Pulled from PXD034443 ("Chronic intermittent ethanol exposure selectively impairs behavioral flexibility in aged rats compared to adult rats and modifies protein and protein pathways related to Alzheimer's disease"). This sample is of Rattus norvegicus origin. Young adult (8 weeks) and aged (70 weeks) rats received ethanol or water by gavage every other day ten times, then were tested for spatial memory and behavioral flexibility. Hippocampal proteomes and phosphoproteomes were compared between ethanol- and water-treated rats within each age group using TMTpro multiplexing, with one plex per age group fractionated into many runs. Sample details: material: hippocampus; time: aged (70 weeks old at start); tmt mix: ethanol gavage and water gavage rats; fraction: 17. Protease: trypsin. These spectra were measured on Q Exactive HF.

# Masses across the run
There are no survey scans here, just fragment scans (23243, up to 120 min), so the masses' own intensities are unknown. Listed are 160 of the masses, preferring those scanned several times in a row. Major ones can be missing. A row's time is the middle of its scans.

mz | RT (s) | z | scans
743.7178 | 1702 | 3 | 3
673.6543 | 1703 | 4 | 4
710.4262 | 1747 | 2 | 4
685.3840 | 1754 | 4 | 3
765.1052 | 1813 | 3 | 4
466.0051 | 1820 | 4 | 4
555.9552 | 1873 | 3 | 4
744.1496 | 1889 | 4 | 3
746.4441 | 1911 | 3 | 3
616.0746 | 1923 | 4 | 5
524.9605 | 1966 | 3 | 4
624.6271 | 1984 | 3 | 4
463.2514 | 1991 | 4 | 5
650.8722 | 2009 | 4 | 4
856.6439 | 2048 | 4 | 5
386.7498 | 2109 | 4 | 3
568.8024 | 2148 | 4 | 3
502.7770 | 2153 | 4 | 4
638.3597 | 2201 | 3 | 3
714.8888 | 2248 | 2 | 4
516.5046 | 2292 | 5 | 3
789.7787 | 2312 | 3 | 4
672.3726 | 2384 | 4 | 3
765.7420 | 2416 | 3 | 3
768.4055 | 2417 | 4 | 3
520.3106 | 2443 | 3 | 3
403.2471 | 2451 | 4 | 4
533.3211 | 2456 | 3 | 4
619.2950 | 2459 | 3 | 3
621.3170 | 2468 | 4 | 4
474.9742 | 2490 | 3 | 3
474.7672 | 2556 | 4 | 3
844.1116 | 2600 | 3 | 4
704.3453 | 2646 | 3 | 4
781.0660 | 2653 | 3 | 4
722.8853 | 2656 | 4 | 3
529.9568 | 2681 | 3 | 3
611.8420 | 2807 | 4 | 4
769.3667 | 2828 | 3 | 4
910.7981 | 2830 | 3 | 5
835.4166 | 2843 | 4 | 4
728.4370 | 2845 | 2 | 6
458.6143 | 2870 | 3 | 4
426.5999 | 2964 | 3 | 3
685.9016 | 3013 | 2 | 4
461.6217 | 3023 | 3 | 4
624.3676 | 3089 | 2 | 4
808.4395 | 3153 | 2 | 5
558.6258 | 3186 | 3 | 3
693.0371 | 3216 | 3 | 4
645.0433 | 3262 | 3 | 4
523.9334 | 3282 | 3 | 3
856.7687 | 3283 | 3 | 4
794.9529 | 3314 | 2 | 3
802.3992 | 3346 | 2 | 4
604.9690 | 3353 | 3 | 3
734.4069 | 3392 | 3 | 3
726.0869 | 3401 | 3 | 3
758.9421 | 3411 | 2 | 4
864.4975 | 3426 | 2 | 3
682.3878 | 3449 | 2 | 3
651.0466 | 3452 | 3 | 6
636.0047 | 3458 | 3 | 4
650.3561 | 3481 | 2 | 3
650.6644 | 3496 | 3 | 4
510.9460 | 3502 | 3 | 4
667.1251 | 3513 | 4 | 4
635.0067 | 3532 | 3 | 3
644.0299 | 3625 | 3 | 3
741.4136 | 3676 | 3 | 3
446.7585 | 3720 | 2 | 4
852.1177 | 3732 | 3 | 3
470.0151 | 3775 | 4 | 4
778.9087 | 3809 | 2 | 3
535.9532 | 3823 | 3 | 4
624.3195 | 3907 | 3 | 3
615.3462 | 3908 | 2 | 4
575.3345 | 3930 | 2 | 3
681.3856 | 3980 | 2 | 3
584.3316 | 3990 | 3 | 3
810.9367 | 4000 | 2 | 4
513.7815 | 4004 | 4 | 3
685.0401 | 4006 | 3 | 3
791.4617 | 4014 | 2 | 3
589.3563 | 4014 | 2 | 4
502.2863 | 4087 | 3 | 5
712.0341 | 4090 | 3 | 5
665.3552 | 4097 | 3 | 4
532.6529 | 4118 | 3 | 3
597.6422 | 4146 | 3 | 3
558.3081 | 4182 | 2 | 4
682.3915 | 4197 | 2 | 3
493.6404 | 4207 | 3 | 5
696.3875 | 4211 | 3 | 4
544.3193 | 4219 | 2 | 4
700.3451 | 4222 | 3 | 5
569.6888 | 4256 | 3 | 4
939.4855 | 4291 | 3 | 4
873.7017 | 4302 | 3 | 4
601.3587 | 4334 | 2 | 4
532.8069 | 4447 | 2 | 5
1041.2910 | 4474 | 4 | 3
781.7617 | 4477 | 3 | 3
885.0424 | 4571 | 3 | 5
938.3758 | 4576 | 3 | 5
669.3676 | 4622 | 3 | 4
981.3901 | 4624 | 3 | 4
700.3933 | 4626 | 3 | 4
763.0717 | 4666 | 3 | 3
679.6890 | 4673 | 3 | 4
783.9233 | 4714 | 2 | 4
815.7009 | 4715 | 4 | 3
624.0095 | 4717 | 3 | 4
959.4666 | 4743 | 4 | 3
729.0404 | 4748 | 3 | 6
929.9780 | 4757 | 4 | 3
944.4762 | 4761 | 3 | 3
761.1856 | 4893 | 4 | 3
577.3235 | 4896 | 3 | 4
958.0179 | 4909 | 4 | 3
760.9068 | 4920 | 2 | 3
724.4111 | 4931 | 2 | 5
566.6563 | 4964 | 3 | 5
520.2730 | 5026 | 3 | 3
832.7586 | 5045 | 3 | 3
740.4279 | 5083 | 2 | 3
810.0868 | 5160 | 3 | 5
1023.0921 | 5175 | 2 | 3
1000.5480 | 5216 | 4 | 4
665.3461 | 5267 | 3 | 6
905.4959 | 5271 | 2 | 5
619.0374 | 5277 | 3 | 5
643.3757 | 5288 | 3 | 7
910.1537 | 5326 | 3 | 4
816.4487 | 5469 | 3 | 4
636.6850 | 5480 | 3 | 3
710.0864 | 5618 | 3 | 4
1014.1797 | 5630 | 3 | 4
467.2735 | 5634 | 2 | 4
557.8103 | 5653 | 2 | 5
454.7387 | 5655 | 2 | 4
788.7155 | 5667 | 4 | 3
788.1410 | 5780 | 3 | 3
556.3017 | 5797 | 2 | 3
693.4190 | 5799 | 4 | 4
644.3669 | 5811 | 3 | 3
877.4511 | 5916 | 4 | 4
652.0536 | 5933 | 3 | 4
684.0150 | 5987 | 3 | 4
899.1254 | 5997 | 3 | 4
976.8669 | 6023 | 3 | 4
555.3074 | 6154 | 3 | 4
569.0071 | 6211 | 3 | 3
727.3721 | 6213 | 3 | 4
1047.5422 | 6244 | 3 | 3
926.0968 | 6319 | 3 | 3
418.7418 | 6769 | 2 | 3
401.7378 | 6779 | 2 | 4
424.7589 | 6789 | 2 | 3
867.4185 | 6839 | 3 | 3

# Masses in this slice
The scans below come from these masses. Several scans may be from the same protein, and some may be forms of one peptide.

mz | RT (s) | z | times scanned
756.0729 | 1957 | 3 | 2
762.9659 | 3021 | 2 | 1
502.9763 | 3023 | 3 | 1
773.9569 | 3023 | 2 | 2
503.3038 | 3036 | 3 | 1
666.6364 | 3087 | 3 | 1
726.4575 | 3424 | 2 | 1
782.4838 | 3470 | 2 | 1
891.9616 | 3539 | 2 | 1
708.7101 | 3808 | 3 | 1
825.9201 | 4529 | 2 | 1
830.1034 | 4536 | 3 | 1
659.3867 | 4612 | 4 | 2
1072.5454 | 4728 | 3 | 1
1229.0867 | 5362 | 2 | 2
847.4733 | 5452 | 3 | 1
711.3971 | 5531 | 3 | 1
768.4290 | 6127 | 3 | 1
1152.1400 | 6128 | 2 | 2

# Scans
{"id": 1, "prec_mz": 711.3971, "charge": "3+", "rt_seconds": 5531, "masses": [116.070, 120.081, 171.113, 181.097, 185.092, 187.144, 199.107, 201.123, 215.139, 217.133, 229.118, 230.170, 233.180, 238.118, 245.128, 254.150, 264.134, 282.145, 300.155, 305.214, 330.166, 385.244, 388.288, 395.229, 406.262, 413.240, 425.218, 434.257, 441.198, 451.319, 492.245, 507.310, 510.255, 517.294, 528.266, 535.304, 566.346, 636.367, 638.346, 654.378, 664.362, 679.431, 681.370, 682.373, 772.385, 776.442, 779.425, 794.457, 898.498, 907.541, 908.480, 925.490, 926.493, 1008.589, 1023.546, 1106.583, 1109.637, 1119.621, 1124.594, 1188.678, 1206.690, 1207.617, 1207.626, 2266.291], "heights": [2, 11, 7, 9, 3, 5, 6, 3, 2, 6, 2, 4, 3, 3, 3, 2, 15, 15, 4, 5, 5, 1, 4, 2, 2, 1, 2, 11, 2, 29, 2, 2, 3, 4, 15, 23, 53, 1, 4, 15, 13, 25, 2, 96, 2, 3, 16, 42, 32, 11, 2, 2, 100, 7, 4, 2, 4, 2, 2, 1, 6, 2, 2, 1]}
First choice: (+304.21)-ETFPFPTTLDIDK(+304.21)
Match confidence: 99%
From: Small membrane A-kinase anchor protein (C9h2orf88, A0ABK0LCK5)
Labelled peaks: 451.319 y1, 566.346 y2, 679.431 y3, 794.457 y4, 907.541 y5, 1008.589 y6, 1109.637 y7, 1206.690 y8, 434.257 b1, 535.304 b2, 682.373 b3, 779.425 b4, 926.493 b5, 1023.546 b6, 1124.594 b7, 776.442 y4-H2O, 1188.678 y8-H2O, 517.294 b2-H2O, 664.362 b3-H2O, 908.480 b5-H2O, 1106.583 b7-H2O, 1207.626 b8-H2O, 406.262 a1, 507.310 a2, 654.378 a3, 898.498 a5, 171.113 internal-PT-CO, 181.097 internal-PT-H2O, 187.144 internal-TL-CO, 199.107 internal-PT, 201.123 internal-LD-CO, 215.139 internal-TL, 217.133 internal-FP-CO, 229.118 internal-LD, 245.128 internal-FP, 282.145 internal-PTT-H2O, 300.155 internal-PTT, 330.166 internal-TLD, 413.240 internal-PTTL, 528.266 internal-PTTLD, 120.081 immonium F, 305.214 intact tag

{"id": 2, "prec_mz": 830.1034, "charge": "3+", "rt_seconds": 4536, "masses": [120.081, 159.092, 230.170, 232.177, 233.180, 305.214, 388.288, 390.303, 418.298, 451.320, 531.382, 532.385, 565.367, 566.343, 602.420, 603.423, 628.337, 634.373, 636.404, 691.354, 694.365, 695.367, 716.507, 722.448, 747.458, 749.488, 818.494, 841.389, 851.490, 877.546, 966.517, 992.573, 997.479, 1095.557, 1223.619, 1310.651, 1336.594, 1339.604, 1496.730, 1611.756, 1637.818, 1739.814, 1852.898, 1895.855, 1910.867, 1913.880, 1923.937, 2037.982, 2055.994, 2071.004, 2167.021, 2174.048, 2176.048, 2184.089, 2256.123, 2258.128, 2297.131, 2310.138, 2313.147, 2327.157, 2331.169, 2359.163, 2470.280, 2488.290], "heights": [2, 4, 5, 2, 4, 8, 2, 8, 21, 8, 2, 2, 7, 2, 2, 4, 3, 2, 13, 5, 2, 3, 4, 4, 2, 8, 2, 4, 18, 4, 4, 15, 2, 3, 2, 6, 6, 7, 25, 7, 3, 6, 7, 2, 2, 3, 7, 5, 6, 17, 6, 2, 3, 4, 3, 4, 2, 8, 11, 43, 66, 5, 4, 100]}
First choice: (+304.21)-IFALQDWSQEDERDK(+304.21)
Match confidence: 99%
From: Succinate--CoA ligase [ADP-forming] subunit beta, mitochondrial (Sucla2, F1LM47)
Labelled peaks: 451.320 y1, 566.343 y2, 722.448 y3, 851.490 y4, 966.517 y5, 1095.557 y6, 1223.619 y7, 1310.651 y8, 1496.730 y9, 1611.756 y10, 1739.814 y11, 1852.898 y12, 1923.937 y13, 2071.004 y14, 418.298 b1, 565.367 b2, 636.404 b3, 749.488 b4, 877.546 b5, 992.573 b6, 1637.818 b11, 2037.982 b14, 390.303 a1, 2488.290 precursor, 120.081 immonium F, 159.092 immonium W, 305.214 intact tag

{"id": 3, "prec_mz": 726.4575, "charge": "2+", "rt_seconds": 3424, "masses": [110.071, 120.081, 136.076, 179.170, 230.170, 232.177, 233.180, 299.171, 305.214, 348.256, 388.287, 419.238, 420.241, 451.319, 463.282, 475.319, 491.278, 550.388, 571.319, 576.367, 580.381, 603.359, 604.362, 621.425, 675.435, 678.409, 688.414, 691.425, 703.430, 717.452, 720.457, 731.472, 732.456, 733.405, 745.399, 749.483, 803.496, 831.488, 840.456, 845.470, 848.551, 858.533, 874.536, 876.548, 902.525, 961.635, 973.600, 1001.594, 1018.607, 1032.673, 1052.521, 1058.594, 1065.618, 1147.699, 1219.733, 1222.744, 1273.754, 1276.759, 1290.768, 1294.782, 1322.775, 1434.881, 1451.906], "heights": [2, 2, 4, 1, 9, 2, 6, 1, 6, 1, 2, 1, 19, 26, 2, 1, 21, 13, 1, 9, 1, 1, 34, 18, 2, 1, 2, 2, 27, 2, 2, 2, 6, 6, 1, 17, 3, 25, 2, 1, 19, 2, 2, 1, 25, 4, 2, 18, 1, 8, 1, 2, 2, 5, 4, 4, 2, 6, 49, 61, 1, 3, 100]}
First choice: (+304.21)-DAIVQAVK(+304.21)
Match confidence: 99%
From: Transketolase (Tkt, P50137)
Labelled peaks: 451.319 y1, 550.388 y2, 621.425 y3, 749.483 y4, 848.551 y5, 961.635 y6, 1032.673 y7, 420.241 b1, 491.278 b2, 604.362 b3, 703.430 b4, 831.488 b5, 902.525 b6, 1001.594 b7, 731.472 y4-H2O, 732.456 y4-NH3, 463.282 a2, 576.367 a3, 675.435 a4, 803.496 a5, 874.536 a6, 973.600 a7, 717.452 precursor-H2O 2+, 1451.906 precursor, 299.171 internal-VQA, 305.214 intact tag

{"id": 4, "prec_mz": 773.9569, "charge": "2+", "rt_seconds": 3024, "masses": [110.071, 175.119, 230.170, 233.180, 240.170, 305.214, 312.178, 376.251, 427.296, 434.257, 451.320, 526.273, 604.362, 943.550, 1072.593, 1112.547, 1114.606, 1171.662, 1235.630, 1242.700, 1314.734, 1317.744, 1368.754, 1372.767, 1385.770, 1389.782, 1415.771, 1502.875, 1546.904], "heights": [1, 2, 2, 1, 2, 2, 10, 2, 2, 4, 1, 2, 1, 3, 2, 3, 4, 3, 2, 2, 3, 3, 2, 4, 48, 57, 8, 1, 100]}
First choice: no reliable match

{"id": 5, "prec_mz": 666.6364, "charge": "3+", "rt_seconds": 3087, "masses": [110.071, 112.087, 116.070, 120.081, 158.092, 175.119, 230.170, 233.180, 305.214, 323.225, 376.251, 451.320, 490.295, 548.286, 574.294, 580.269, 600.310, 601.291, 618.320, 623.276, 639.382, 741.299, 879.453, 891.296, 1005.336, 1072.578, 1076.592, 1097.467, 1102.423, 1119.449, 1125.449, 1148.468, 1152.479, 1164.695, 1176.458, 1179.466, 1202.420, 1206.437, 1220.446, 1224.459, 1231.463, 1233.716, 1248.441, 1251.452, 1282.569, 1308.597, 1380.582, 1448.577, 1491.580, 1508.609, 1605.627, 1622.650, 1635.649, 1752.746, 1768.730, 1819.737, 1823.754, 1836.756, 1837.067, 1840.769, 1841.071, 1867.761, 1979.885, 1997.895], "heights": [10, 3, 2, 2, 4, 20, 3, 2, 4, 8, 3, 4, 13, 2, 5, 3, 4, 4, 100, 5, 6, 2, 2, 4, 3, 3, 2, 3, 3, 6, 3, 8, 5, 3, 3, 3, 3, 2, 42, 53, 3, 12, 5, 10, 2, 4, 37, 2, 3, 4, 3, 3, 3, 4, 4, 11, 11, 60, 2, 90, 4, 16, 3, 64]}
First choice: (+304.21)-ANPYEC(+57.02)GFDPTSSAR plus a sodium ion in place of a proton (+21.982 Da), site not determined
Match confidence: 40%
From: NADH-ubiquinone oxidoreductase chain 3 (Mt-nd3, P05506), if the peptide is right
Labelled peaks: 175.119 y1, 618.320 y6, 1097.467 y10, 1508.609 y13, 1622.650 y14, 376.251 b1, 490.295 b2, 1380.582 b9, 1752.746 b13, 158.092 y1-NH3, 600.310 y6-H2O, 601.291 y6-NH3, 1231.463 y11-NH3, 1491.580 y13-NH3, 1605.627 y14-NH3, 1997.895 precursor, 112.087 immonium R-NH3, 120.081 immonium F, 305.214 intact tag

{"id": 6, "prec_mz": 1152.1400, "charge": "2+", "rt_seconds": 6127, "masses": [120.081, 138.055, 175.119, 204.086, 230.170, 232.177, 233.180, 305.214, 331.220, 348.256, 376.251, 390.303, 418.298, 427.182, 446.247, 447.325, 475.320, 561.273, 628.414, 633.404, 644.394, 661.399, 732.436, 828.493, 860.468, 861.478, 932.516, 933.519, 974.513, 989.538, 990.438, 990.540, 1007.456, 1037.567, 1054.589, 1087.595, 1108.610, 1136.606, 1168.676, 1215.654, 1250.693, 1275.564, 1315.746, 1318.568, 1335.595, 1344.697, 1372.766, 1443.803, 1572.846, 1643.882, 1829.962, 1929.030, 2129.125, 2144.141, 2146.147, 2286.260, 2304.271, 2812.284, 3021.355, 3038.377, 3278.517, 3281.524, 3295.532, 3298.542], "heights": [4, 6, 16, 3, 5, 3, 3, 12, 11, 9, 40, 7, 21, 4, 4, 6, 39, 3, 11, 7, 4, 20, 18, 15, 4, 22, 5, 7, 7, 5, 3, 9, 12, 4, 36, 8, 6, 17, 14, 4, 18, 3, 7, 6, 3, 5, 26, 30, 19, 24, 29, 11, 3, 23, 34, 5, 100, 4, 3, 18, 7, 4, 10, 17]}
First choice: (+304.21)-AVWAEAGFLPEAELLNLR
Match confidence: 99%
From: Transketolase (Tkt, P50137)
Labelled peaks: 175.119 y1, 628.414 y5, 828.493 y7, 1054.589 y9, 376.251 b1, 475.320 b2, 661.399 b3, 732.436 b4, 861.478 b5, 932.516 b6, 989.538 b7, 1136.606 b8, 1037.567 y9-NH3, 348.256 a1, 447.325 a2, 633.404 a3, 1108.610 a8, 427.182 internal-PEAE, 120.081 immonium F, 305.214 intact tag

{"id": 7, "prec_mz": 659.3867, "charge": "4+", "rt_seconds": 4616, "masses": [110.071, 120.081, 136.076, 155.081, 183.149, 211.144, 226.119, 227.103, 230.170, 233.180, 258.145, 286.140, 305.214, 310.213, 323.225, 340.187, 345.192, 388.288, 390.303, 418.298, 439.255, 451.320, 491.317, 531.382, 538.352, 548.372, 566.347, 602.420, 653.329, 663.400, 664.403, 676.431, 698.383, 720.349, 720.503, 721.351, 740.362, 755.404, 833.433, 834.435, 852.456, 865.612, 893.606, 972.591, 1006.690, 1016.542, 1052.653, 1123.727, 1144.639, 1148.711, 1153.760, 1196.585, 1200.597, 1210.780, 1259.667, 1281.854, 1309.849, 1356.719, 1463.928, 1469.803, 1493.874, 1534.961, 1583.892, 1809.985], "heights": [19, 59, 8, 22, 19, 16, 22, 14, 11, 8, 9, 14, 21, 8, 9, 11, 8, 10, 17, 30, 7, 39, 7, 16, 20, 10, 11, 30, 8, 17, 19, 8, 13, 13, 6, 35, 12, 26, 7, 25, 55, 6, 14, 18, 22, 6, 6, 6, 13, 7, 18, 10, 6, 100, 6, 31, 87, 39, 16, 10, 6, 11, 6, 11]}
First choice: (+304.21)-K(+304.21)GVLFGVPGAFTPGC(+57.02)SK(+304.21)
Match confidence: 99%
From: Peroxiredoxin-5, mitochondrial (Prdx5, Q9R063)
Labelled peaks: 451.320 y1, 538.352 y2, 698.383 y3, 755.404 y4, 852.456 y5, 893.606 b3, 1006.690 b4, 1153.760 b5, 1210.780 b6, 1309.849 b7, 1463.928 b9, 1534.961 b10, 865.612 a3, 1281.854 a7, 155.081 internal-PG, 226.119 internal-PGA, 120.081 immonium F, 305.214 intact tag

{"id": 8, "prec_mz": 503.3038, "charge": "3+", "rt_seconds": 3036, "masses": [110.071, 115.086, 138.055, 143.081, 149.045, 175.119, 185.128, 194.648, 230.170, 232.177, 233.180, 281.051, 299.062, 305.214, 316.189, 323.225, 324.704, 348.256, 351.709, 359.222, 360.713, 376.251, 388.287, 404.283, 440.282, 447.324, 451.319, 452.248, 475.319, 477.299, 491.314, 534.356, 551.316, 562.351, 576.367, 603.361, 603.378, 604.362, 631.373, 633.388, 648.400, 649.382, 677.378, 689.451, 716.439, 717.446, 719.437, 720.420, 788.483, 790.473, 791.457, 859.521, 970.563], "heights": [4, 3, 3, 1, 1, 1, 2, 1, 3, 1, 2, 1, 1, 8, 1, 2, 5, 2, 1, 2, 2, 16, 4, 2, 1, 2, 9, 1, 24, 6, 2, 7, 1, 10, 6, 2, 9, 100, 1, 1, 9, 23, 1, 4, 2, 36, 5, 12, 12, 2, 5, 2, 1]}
First choice: (+304.21)-AVELAAN(-17.03)TK(+304.21)
Match confidence: 75%
From: Transketolase (Tkt, P50137), if the peptide is right
Labelled peaks: 451.319 y1, 649.382 y3, 720.420 y4, 360.713 y4 2+, 791.457 y5, 376.251 b1, 475.319 b2, 604.362 b3, 717.446 b4, 788.483 b5, 859.521 b6, 534.356 y2-H2O, 631.373 y3-H2O, 316.189 y3-H2O 2+, 351.709 y4-H2O 2+, 348.256 a1, 447.324 a2, 576.367 a3, 689.451 a4, 115.086 internal-AA-CO, 143.081 internal-AA, 185.128 internal-LA, 305.214 intact tag

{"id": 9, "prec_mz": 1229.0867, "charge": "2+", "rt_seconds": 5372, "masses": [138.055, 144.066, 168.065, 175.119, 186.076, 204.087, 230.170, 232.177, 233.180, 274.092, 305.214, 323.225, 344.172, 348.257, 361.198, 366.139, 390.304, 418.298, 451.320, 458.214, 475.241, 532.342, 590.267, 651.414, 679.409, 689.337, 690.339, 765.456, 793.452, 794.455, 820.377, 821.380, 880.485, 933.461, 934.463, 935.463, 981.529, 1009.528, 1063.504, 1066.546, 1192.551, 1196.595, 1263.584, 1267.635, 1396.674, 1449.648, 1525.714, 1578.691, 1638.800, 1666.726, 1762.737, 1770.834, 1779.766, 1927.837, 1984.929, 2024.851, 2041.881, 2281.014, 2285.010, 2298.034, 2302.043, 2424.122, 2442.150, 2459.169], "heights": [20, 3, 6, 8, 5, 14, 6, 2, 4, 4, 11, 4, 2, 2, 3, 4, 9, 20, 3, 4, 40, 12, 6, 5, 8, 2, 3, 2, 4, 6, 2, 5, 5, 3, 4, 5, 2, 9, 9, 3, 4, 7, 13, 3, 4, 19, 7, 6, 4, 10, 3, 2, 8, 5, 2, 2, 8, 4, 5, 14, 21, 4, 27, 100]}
First choice: (+304.21)-LNFNSEGEAEELMVDNWR
Match confidence: 99%
From: Carbonic anhydrase 2 (Ca2, P27139)
Labelled peaks: 175.119 y1, 361.198 y2, 475.241 y3, 590.267 y4, 689.337 y5, 820.377 y6, 933.461 y7, 418.298 b1, 532.342 b2, 679.409 b3, 793.452 b4, 880.485 b5, 1009.528 b6, 1066.546 b7, 344.172 y2-NH3, 458.214 y3-NH3, 390.304 a1, 651.414 a3, 765.456 a4, 981.529 a6, 305.214 intact tag

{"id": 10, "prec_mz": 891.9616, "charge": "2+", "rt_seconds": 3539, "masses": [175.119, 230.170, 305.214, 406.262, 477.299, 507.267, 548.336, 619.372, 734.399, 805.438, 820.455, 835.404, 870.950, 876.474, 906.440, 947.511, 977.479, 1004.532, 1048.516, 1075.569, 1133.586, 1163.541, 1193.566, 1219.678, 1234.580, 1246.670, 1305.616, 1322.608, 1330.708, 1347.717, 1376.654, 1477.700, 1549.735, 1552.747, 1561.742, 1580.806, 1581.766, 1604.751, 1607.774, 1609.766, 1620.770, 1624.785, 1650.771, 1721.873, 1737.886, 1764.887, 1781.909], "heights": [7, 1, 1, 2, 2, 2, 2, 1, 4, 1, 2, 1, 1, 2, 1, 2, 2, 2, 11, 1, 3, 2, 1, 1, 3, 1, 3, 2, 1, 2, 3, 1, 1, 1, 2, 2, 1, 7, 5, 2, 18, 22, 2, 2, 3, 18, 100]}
First choice: (+304.21)-REYYFAITMER
Match confidence: 90%
From: Succinate--CoA ligase [ADP-forming] subunit beta, mitochondrial (Sucla2, F1LM47)
Labelled peaks: 175.119 y1, 1193.566 y9, 1322.608 y10, 1330.708 b8-H2O, 305.214 intact tag

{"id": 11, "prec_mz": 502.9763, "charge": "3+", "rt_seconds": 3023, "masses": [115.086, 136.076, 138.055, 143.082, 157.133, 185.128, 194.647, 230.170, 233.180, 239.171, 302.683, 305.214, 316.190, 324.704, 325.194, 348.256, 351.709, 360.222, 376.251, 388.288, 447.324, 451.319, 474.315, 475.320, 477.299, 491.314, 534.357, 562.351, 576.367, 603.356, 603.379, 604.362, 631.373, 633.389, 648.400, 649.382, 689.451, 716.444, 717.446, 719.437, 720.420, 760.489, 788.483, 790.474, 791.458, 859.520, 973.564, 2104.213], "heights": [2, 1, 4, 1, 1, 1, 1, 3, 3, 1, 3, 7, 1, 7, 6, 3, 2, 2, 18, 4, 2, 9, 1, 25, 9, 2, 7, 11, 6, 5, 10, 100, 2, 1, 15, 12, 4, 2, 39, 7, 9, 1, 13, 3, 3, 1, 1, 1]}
First choice: (+304.21)-AVELAANT(-18.01)K(+304.21)
Match confidence: 90%
From: Transketolase (Tkt, P50137)
Labelled peaks: 451.319 y1, 534.357 y2, 648.400 y3, 324.704 y3 2+, 719.437 y4, 360.222 y4 2+, 790.474 y5, 376.251 b1, 475.320 b2, 604.362 b3, 717.446 b4, 788.483 b5, 859.520 b6, 973.564 b7, 631.373 y3-NH3, 316.190 y3-NH3 2+, 351.709 y4-NH3 2+, 348.256 a1, 447.324 a2, 576.367 a3, 689.451 a4, 760.489 a5, 115.086 internal-AA-CO, 143.082 internal-AA, 157.133 internal-LA-CO, 185.128 internal-LA, 305.214 intact tag

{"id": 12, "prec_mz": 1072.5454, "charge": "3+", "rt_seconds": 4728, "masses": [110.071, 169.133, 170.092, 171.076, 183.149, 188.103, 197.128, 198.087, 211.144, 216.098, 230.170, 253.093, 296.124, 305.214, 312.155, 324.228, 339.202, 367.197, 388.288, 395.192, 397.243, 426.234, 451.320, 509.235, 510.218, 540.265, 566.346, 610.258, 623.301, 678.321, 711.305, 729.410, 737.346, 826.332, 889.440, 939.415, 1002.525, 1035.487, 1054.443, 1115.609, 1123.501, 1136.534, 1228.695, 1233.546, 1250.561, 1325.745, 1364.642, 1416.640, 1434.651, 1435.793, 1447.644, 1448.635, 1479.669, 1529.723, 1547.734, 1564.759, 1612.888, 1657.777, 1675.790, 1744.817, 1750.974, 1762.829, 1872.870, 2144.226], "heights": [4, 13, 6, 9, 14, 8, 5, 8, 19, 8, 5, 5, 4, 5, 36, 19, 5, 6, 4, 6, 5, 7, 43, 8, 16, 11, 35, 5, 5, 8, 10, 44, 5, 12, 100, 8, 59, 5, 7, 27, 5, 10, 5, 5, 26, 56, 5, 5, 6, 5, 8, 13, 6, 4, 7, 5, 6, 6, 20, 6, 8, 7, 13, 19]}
First choice: QSPVDIDTGTAQHDPSLQPLLIC(+57.02)YDK(+304.21)
Match confidence: 90%
From: Carbonic anhydrase 2 (Ca2, P27139)
Labelled peaks: 451.320 y1, 566.346 y2, 729.410 y3, 889.440 y4, 1002.525 y5, 1115.609 y6, 1228.695 y7, 1325.745 y8, 1750.974 y12, 216.098 b2, 1762.829 b17, 1435.793 y9-H2O, 198.087 b2-H2O, 296.124 b3-NH3, 395.192 b4-NH3, 509.235 b5-H2O, 510.218 b5-NH3, 623.301 b6-NH3, 737.346 b7-H2O, 1447.644 b14-H2O, 1448.635 b14-NH3, 1744.817 b17-H2O, 1872.870 b18-H2O, 188.103 a2, 169.133 internal-PV-CO, 183.149 internal-PL-CO, 197.128 internal-PV, 211.144 internal-PL, 253.093 internal-HD, 312.155 internal-PVD, 324.228 internal-PLL, 339.202 internal-LQP, 426.234 internal-PSLQ, 540.265 internal-PVDID, 110.071 immonium H, 305.214 intact tag

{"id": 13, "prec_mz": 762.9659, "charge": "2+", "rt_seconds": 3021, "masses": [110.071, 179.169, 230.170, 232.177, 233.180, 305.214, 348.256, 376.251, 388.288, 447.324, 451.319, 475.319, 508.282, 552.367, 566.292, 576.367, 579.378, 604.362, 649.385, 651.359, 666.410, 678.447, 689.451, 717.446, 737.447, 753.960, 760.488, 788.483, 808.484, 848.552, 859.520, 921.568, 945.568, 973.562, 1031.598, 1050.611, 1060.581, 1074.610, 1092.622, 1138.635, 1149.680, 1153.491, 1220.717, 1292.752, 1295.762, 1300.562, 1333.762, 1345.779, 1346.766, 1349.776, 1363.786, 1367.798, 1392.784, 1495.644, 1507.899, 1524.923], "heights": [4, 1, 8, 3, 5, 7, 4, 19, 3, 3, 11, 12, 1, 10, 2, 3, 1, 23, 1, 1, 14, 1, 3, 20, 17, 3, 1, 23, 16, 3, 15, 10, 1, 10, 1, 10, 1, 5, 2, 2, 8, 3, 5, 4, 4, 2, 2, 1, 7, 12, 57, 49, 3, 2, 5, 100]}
Compared with scan 11, the neutral mass is about 18.01 Da heavier. Shared peaks include that scan's b1, b2, b3, b4, b5, b6, b7 and y1. Moved by the same mass: that scan's y2 to 552.367, y3 to 666.410, y4 to 737.447, y5 to 808.484.
First choice: (+304.21)-AVELAANTK(+304.21)
Match confidence: 99%
From: Transketolase (Tkt, P50137)
Labelled peaks: 451.319 y1, 552.367 y2, 666.410 y3, 737.447 y4, 808.484 y5, 921.568 y6, 1050.611 y7, 1149.680 y8, 376.251 b1, 475.319 b2, 604.362 b3, 717.446 b4, 788.483 b5, 859.520 b6, 973.562 b7, 1074.610 b8, 649.385 y3-NH3, 348.256 a1, 447.324 a2, 576.367 a3, 689.451 a4, 760.488 a5, 945.568 a7, 753.960 precursor-H2O 2+, 1524.923 precursor, 305.214 intact tag

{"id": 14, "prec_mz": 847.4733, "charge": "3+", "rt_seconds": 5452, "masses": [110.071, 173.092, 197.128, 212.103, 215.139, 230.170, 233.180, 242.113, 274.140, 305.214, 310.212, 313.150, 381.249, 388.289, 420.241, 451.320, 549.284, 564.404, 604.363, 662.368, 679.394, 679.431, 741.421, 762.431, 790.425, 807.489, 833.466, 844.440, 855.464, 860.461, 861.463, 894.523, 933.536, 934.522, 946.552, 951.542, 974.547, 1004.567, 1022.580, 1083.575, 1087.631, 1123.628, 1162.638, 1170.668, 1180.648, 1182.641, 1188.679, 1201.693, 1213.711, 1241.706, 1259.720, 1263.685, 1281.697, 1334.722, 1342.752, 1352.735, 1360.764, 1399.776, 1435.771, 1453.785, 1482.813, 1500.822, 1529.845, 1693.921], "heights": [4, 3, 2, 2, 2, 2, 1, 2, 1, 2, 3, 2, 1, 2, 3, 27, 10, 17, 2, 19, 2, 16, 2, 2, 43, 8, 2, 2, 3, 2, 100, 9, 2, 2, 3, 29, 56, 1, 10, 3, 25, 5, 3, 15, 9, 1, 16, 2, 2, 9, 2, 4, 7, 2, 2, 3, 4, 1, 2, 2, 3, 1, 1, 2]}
First choice: (+304.21)-DELQALLTATGTAGSQDIK(+304.21)
Match confidence: 99%
From: Alpha-1-syntrophin (Snta1, A0A8J8Y1B9)
Labelled peaks: 451.320 y1, 564.404 y2, 679.431 y3, 807.489 y4, 894.523 y5, 951.542 y6, 1022.580 y7, 1123.628 y8, 1180.648 y9, 1281.697 y10, 1352.735 y11, 1453.785 y12, 420.241 b1, 549.284 b2, 662.368 b3, 790.425 b4, 861.463 b5, 974.547 b6, 1087.631 b7, 1188.679 b8, 1259.720 b9, 1360.764 b10, 933.536 y6-H2O, 934.522 y6-NH3, 1004.567 y7-H2O, 1162.638 y9-H2O, 1263.685 y10-H2O, 1334.722 y11-H2O, 1435.771 y12-H2O, 844.440 b5-NH3, 1170.668 b8-H2O, 1241.706 b9-H2O, 1342.752 b10-H2O, 1399.776 b11-H2O, 1500.822 b12-H2O, 762.431 a4, 833.466 a5, 946.552 a6, 173.092 internal-TA, 197.128 internal-LT-H2O, 215.139 internal-LT, 274.140 internal-TAT, 305.214 intact tag

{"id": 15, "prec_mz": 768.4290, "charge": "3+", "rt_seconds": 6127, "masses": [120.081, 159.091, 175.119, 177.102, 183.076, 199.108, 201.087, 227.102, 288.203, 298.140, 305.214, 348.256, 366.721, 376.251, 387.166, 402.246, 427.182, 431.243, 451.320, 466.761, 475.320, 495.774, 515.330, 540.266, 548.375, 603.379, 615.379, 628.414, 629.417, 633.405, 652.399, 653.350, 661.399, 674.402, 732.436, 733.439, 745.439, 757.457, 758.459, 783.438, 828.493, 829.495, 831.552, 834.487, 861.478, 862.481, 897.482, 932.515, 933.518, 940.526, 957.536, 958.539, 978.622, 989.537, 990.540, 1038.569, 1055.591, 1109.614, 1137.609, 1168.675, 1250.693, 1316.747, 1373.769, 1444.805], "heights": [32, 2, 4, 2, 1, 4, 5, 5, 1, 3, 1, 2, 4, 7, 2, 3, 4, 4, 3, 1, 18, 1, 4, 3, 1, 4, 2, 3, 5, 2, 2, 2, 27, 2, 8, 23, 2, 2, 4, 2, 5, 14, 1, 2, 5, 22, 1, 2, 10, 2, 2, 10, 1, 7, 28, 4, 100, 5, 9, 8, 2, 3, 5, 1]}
Same neutral mass as scan 6, at another charge and at about the same time. The peaks in common include that scan's b3, b4, b5, b6, b7, y1, y5 and y7.
First choice: (+304.21)-AVWAEAGFLPEAELLNLR
Match confidence: 99%
From: Transketolase (Tkt, P50137)
Labelled peaks: 175.119 y1, 288.203 y2, 402.246 y3, 515.330 y4, 628.414 y5, 757.457 y6, 828.493 y7, 957.536 y8, 376.251 b1, 475.320 b2, 661.399 b3, 732.436 b4, 861.478 b5, 932.515 b6, 989.537 b7, 348.256 a1, 633.405 a3, 298.140 internal-PEA, 387.166 internal-WAE, 427.182 internal-PEAE, 540.266 internal-PEAEL, 653.350 internal-PEAELL, 120.081 immonium F, 159.091 immonium W, 305.214 intact tag

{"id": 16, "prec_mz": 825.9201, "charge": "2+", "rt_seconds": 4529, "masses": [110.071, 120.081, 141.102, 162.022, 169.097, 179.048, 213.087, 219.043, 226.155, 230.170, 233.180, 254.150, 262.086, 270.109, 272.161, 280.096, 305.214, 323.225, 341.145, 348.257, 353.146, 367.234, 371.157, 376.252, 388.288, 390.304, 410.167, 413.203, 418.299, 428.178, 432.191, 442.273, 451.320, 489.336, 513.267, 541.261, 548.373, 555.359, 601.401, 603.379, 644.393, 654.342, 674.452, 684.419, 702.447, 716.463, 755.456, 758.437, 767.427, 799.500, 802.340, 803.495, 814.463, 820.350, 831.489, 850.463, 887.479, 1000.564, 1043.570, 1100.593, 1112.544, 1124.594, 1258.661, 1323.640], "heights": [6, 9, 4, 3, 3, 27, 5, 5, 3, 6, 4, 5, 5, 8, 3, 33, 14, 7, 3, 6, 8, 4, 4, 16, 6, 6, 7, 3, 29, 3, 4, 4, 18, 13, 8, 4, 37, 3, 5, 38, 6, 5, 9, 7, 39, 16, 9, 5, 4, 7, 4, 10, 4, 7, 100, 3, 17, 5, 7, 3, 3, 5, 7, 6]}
First choice: (+304.21)-ALNVEPDGTGLTC(+57.02)
Match confidence: 99%
From: Peroxiredoxin-5, mitochondrial (Prdx5, Q9R063)
Labelled peaks: 179.048 y1, 280.096 y2, 820.350 y8, 376.252 b1, 489.336 b2, 603.379 b3, 702.447 b4, 831.489 b5, 1043.570 b7, 1100.593 b8, 1258.661 b10, 262.086 y2-H2O, 432.191 y4-H2O, 802.340 y8-H2O, 814.463 b5-NH3, 348.257 a1, 674.452 a4, 803.495 a5, 213.087 internal-PD, 254.150 internal-TGL-H2O, 270.109 internal-PDG, 272.161 internal-TGL, 371.157 internal-PDGT, 428.178 internal-PDGTG, 541.261 internal-PDGTGL, 305.214 intact tag

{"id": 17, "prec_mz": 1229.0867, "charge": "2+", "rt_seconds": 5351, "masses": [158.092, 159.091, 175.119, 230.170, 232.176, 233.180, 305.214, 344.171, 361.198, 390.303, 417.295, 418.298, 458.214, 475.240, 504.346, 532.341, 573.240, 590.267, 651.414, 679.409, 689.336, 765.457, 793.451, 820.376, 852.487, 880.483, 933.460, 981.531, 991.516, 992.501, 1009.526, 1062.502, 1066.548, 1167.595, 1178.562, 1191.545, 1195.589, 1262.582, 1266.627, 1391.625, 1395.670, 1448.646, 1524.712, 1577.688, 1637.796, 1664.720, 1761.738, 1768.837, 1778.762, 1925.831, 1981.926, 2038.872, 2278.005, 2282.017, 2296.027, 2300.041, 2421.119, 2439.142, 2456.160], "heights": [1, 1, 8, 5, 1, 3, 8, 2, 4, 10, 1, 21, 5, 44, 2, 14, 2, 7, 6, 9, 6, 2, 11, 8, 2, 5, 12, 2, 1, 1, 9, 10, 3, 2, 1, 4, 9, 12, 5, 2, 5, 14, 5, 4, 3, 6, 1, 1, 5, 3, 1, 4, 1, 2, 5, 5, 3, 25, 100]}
The same precursor as scan 9 and at about the same time. The peaks in common include scan 9's b7, y1, y2, y3, y4, y5, y6 and y7.
First choice: (+304.21)-LNFNSEGEAEELMVDNWR
Match confidence: 99%
From: Carbonic anhydrase 2 (Ca2, P27139)
Labelled peaks: 175.119 y1, 361.198 y2, 475.240 y3, 590.267 y4, 689.336 y5, 820.376 y6, 933.460 y7, 1062.502 y8, 1191.545 y9, 1262.582 y10, 1391.625 y11, 1448.646 y12, 1577.688 y13, 1664.720 y14, 1778.762 y15, 1925.831 y16, 418.298 b1, 532.341 b2, 679.409 b3, 793.451 b4, 880.483 b5, 1009.526 b6, 1066.548 b7, 1195.589 b8, 1266.627 b9, 1395.670 b10, 1524.712 b11, 1637.796 b12, 1768.837 b13, 158.092 y1-NH3, 344.171 y2-NH3, 458.214 y3-NH3, 573.240 y4-NH3, 1761.738 y15-NH3, 991.516 b6-H2O, 992.501 b6-NH3, 1178.562 b8-NH3, 390.303 a1, 504.346 a2, 651.414 a3, 765.457 a4, 852.487 a5, 981.531 a6, 1167.595 a8, 159.091 immonium W, 305.214 intact tag

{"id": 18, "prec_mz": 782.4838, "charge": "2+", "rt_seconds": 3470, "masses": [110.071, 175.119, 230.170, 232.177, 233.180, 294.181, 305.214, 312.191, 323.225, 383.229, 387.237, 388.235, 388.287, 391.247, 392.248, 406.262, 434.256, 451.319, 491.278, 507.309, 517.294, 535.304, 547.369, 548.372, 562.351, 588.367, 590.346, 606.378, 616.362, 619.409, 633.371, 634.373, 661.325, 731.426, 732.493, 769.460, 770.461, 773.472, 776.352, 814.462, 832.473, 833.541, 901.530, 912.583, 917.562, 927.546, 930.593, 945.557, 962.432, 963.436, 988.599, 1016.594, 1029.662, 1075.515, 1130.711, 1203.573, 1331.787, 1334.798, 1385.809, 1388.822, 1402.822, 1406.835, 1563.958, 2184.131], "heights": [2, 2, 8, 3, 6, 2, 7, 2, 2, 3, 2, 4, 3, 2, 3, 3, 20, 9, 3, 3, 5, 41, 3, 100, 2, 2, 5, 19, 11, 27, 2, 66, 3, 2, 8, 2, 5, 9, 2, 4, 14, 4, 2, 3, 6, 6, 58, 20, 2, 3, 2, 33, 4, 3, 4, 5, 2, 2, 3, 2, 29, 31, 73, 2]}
First choice: (+304.21)-ETVPTLAPK(+304.21)
Match confidence: 99%
From: PEST proteolytic signal-containing nuclear protein (Pcnp, Q7TP40)
Labelled peaks: 451.319 y1, 548.372 y2, 619.409 y3, 732.493 y4, 833.541 y5, 930.593 y6, 1029.662 y7, 1130.711 y8, 434.256 b1, 535.304 b2, 634.373 b3, 731.426 b4, 832.473 b5, 945.557 b6, 1016.594 b7, 912.583 y6-H2O, 517.294 b2-H2O, 616.362 b3-H2O, 814.462 b5-H2O, 927.546 b6-H2O, 406.262 a1, 507.309 a2, 606.378 a3, 917.562 a6, 988.599 a7, 773.472 precursor-H2O 2+, 1563.958 precursor, 294.181 internal-PTL-H2O, 312.191 internal-PTL, 383.229 internal-PTLA, 305.214 intact tag

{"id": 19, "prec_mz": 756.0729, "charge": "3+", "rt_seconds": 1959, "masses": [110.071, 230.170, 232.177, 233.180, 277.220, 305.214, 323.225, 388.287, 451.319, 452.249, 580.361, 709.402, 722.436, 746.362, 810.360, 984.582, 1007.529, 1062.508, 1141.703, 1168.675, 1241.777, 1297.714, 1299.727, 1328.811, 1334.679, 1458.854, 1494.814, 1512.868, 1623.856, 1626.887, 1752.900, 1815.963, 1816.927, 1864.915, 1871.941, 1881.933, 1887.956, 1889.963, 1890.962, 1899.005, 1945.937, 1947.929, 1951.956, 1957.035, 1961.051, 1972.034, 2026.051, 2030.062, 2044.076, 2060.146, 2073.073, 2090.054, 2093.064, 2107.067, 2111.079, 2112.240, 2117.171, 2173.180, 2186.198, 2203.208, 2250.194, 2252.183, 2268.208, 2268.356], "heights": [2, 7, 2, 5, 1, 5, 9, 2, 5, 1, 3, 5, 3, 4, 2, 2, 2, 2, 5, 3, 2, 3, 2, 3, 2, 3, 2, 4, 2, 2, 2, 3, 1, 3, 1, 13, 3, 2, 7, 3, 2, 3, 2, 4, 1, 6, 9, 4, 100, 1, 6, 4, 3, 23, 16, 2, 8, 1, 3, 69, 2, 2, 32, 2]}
First choice: (+304.21)-M(+15.99)ENDESVK(+304.21)EEK(+304.21)
Match confidence: 90%
From: Myelin expression factor 2 (Myef2, A0A0G2K402)
Labelled peaks: 451.319 y1, 580.361 y2, 709.402 y3, 1141.703 y4, 452.249 b1, 810.360 b4, 746.362 b4-CH4SO, 305.214 intact tag

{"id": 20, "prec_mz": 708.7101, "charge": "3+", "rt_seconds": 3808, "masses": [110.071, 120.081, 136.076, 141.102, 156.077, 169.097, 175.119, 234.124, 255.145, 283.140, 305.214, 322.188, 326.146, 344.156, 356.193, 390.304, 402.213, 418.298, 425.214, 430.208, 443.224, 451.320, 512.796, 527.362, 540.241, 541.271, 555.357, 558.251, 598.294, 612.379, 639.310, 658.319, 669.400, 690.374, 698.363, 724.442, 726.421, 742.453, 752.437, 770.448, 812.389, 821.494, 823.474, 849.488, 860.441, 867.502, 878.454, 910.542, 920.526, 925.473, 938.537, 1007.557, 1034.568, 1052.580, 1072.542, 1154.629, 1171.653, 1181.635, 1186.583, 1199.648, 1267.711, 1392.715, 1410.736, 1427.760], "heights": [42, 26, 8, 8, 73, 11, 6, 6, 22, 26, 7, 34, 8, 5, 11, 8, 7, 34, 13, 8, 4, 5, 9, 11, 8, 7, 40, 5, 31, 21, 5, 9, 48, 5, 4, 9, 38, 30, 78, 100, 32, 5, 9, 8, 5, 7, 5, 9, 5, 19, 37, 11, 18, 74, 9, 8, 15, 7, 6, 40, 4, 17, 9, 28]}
First choice: (+304.21)-LHGGTPANFLDVGGGATVH
Match confidence: 99%
From: Succinate--CoA ligase [ADP-forming] subunit beta, mitochondrial (Sucla2, F1LM47)
Labelled peaks: 156.077 y1, 255.145 y2, 356.193 y3, 541.271 y6, 598.294 y7, 812.389 y9, 925.473 y10, 1072.542 y11, 1186.583 y12, 418.298 b1, 555.357 b2, 612.379 b3, 669.400 b4, 770.448 b5, 867.502 b6, 938.537 b7, 1052.580 b8, 1199.648 b9, 1427.760 b11, 752.437 b5-H2O, 849.488 b6-H2O, 920.526 b7-H2O, 1034.568 b8-H2O, 1181.635 b9-H2O, 1410.736 b11-NH3, 390.304 a1, 527.362 a2, 742.453 a5, 910.542 a7, 1171.653 a9, 141.102 internal-PA-CO, 169.097 internal-PA, 283.140 internal-PAN, 430.208 internal-PANF, 658.319 internal-PANFLD, 110.071 immonium H, 120.081 immonium F, 305.214 intact tag

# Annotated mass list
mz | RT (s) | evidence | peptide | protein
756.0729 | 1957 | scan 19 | (+304.21)-M(+15.99)ENDESVK(+304.21)EEK(+304.21) | Myef2
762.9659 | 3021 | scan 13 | (+304.21)-AVELAANTK(+304.21) | Tkt
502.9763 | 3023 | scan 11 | (+304.21)-AVELAANT(-18.01)K(+304.21) | Tkt
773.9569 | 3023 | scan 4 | unassigned | -
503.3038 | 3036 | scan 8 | (+304.21)-AVELAAN(-17.03)TK(+304.21) (uncertain) | Tkt, if the peptide is right
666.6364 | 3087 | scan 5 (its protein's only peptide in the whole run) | (+304.21)-ANPYEC(+57.02)GFDPTSSAR and a sodium ion in place of a proton (+21.982 Da), position not fixed by the fragments (only a guess) | Mt-nd3, if the peptide is right (rests on one peptide)
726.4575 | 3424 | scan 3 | (+304.21)-DAIVQAVK(+304.21) | Tkt
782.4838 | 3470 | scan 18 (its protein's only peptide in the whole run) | (+304.21)-ETVPTLAPK(+304.21) | Pcnp (rests on one peptide)
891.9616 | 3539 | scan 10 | (+304.21)-REYYFAITMER | Sucla2
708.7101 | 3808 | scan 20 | (+304.21)-LHGGTPANFLDVGGGATVH | Sucla2
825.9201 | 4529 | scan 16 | (+304.21)-ALNVEPDGTGLTC(+57.02) | Prdx5
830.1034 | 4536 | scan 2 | (+304.21)-IFALQDWSQEDERDK(+304.21) | Sucla2
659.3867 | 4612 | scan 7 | (+304.21)-K(+304.21)GVLFGVPGAFTPGC(+57.02)SK(+304.21) | Prdx5
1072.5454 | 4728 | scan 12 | QSPVDIDTGTAQHDPSLQPLLIC(+57.02)YDK(+304.21) | Ca2
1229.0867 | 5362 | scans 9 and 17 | (+304.21)-LNFNSEGEAEELMVDNWR | Ca2
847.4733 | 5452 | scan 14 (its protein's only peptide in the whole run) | (+304.21)-DELQALLTATGTAGSQDIK(+304.21) | Snta1 (rests on one peptide)
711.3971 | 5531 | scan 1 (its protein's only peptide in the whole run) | (+304.21)-ETFPFPTTLDIDK(+304.21) | C9h2orf88 (rests on one peptide)
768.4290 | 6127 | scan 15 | (+304.21)-AVWAEAGFLPEAELLNLR | Tkt
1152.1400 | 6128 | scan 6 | (+304.21)-AVWAEAGFLPEAELLNLR | Tkt

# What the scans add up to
- Scans 2, 10 and 20: 3 peptides of Succinate--CoA ligase [ADP-forming] subunit beta, mitochondrial (Sucla2, F1LM47). These scans cover residues 150-160, 273-287 and 322-340 of its 448 residues.
- Scans 3, 6, 11, 13 and 15: 3 peptides of Transketolase (Tkt, P50137). These scans cover residues 84-101, 457-465 and 610-617 of its 623 residues. Scan 8 may belong here too.
- Scans 7 and 16: 2 peptides of Peroxiredoxin-5, mitochondrial (Prdx5, Q9R063). These scans cover residues 85-101 and 191-203 of its 213 residues.
- Scans 9, 12 and 17: 2 peptides of Carbonic anhydrase 2 (Ca2, P27139). These scans cover residues 28-53 and 228-245 of its 260 residues.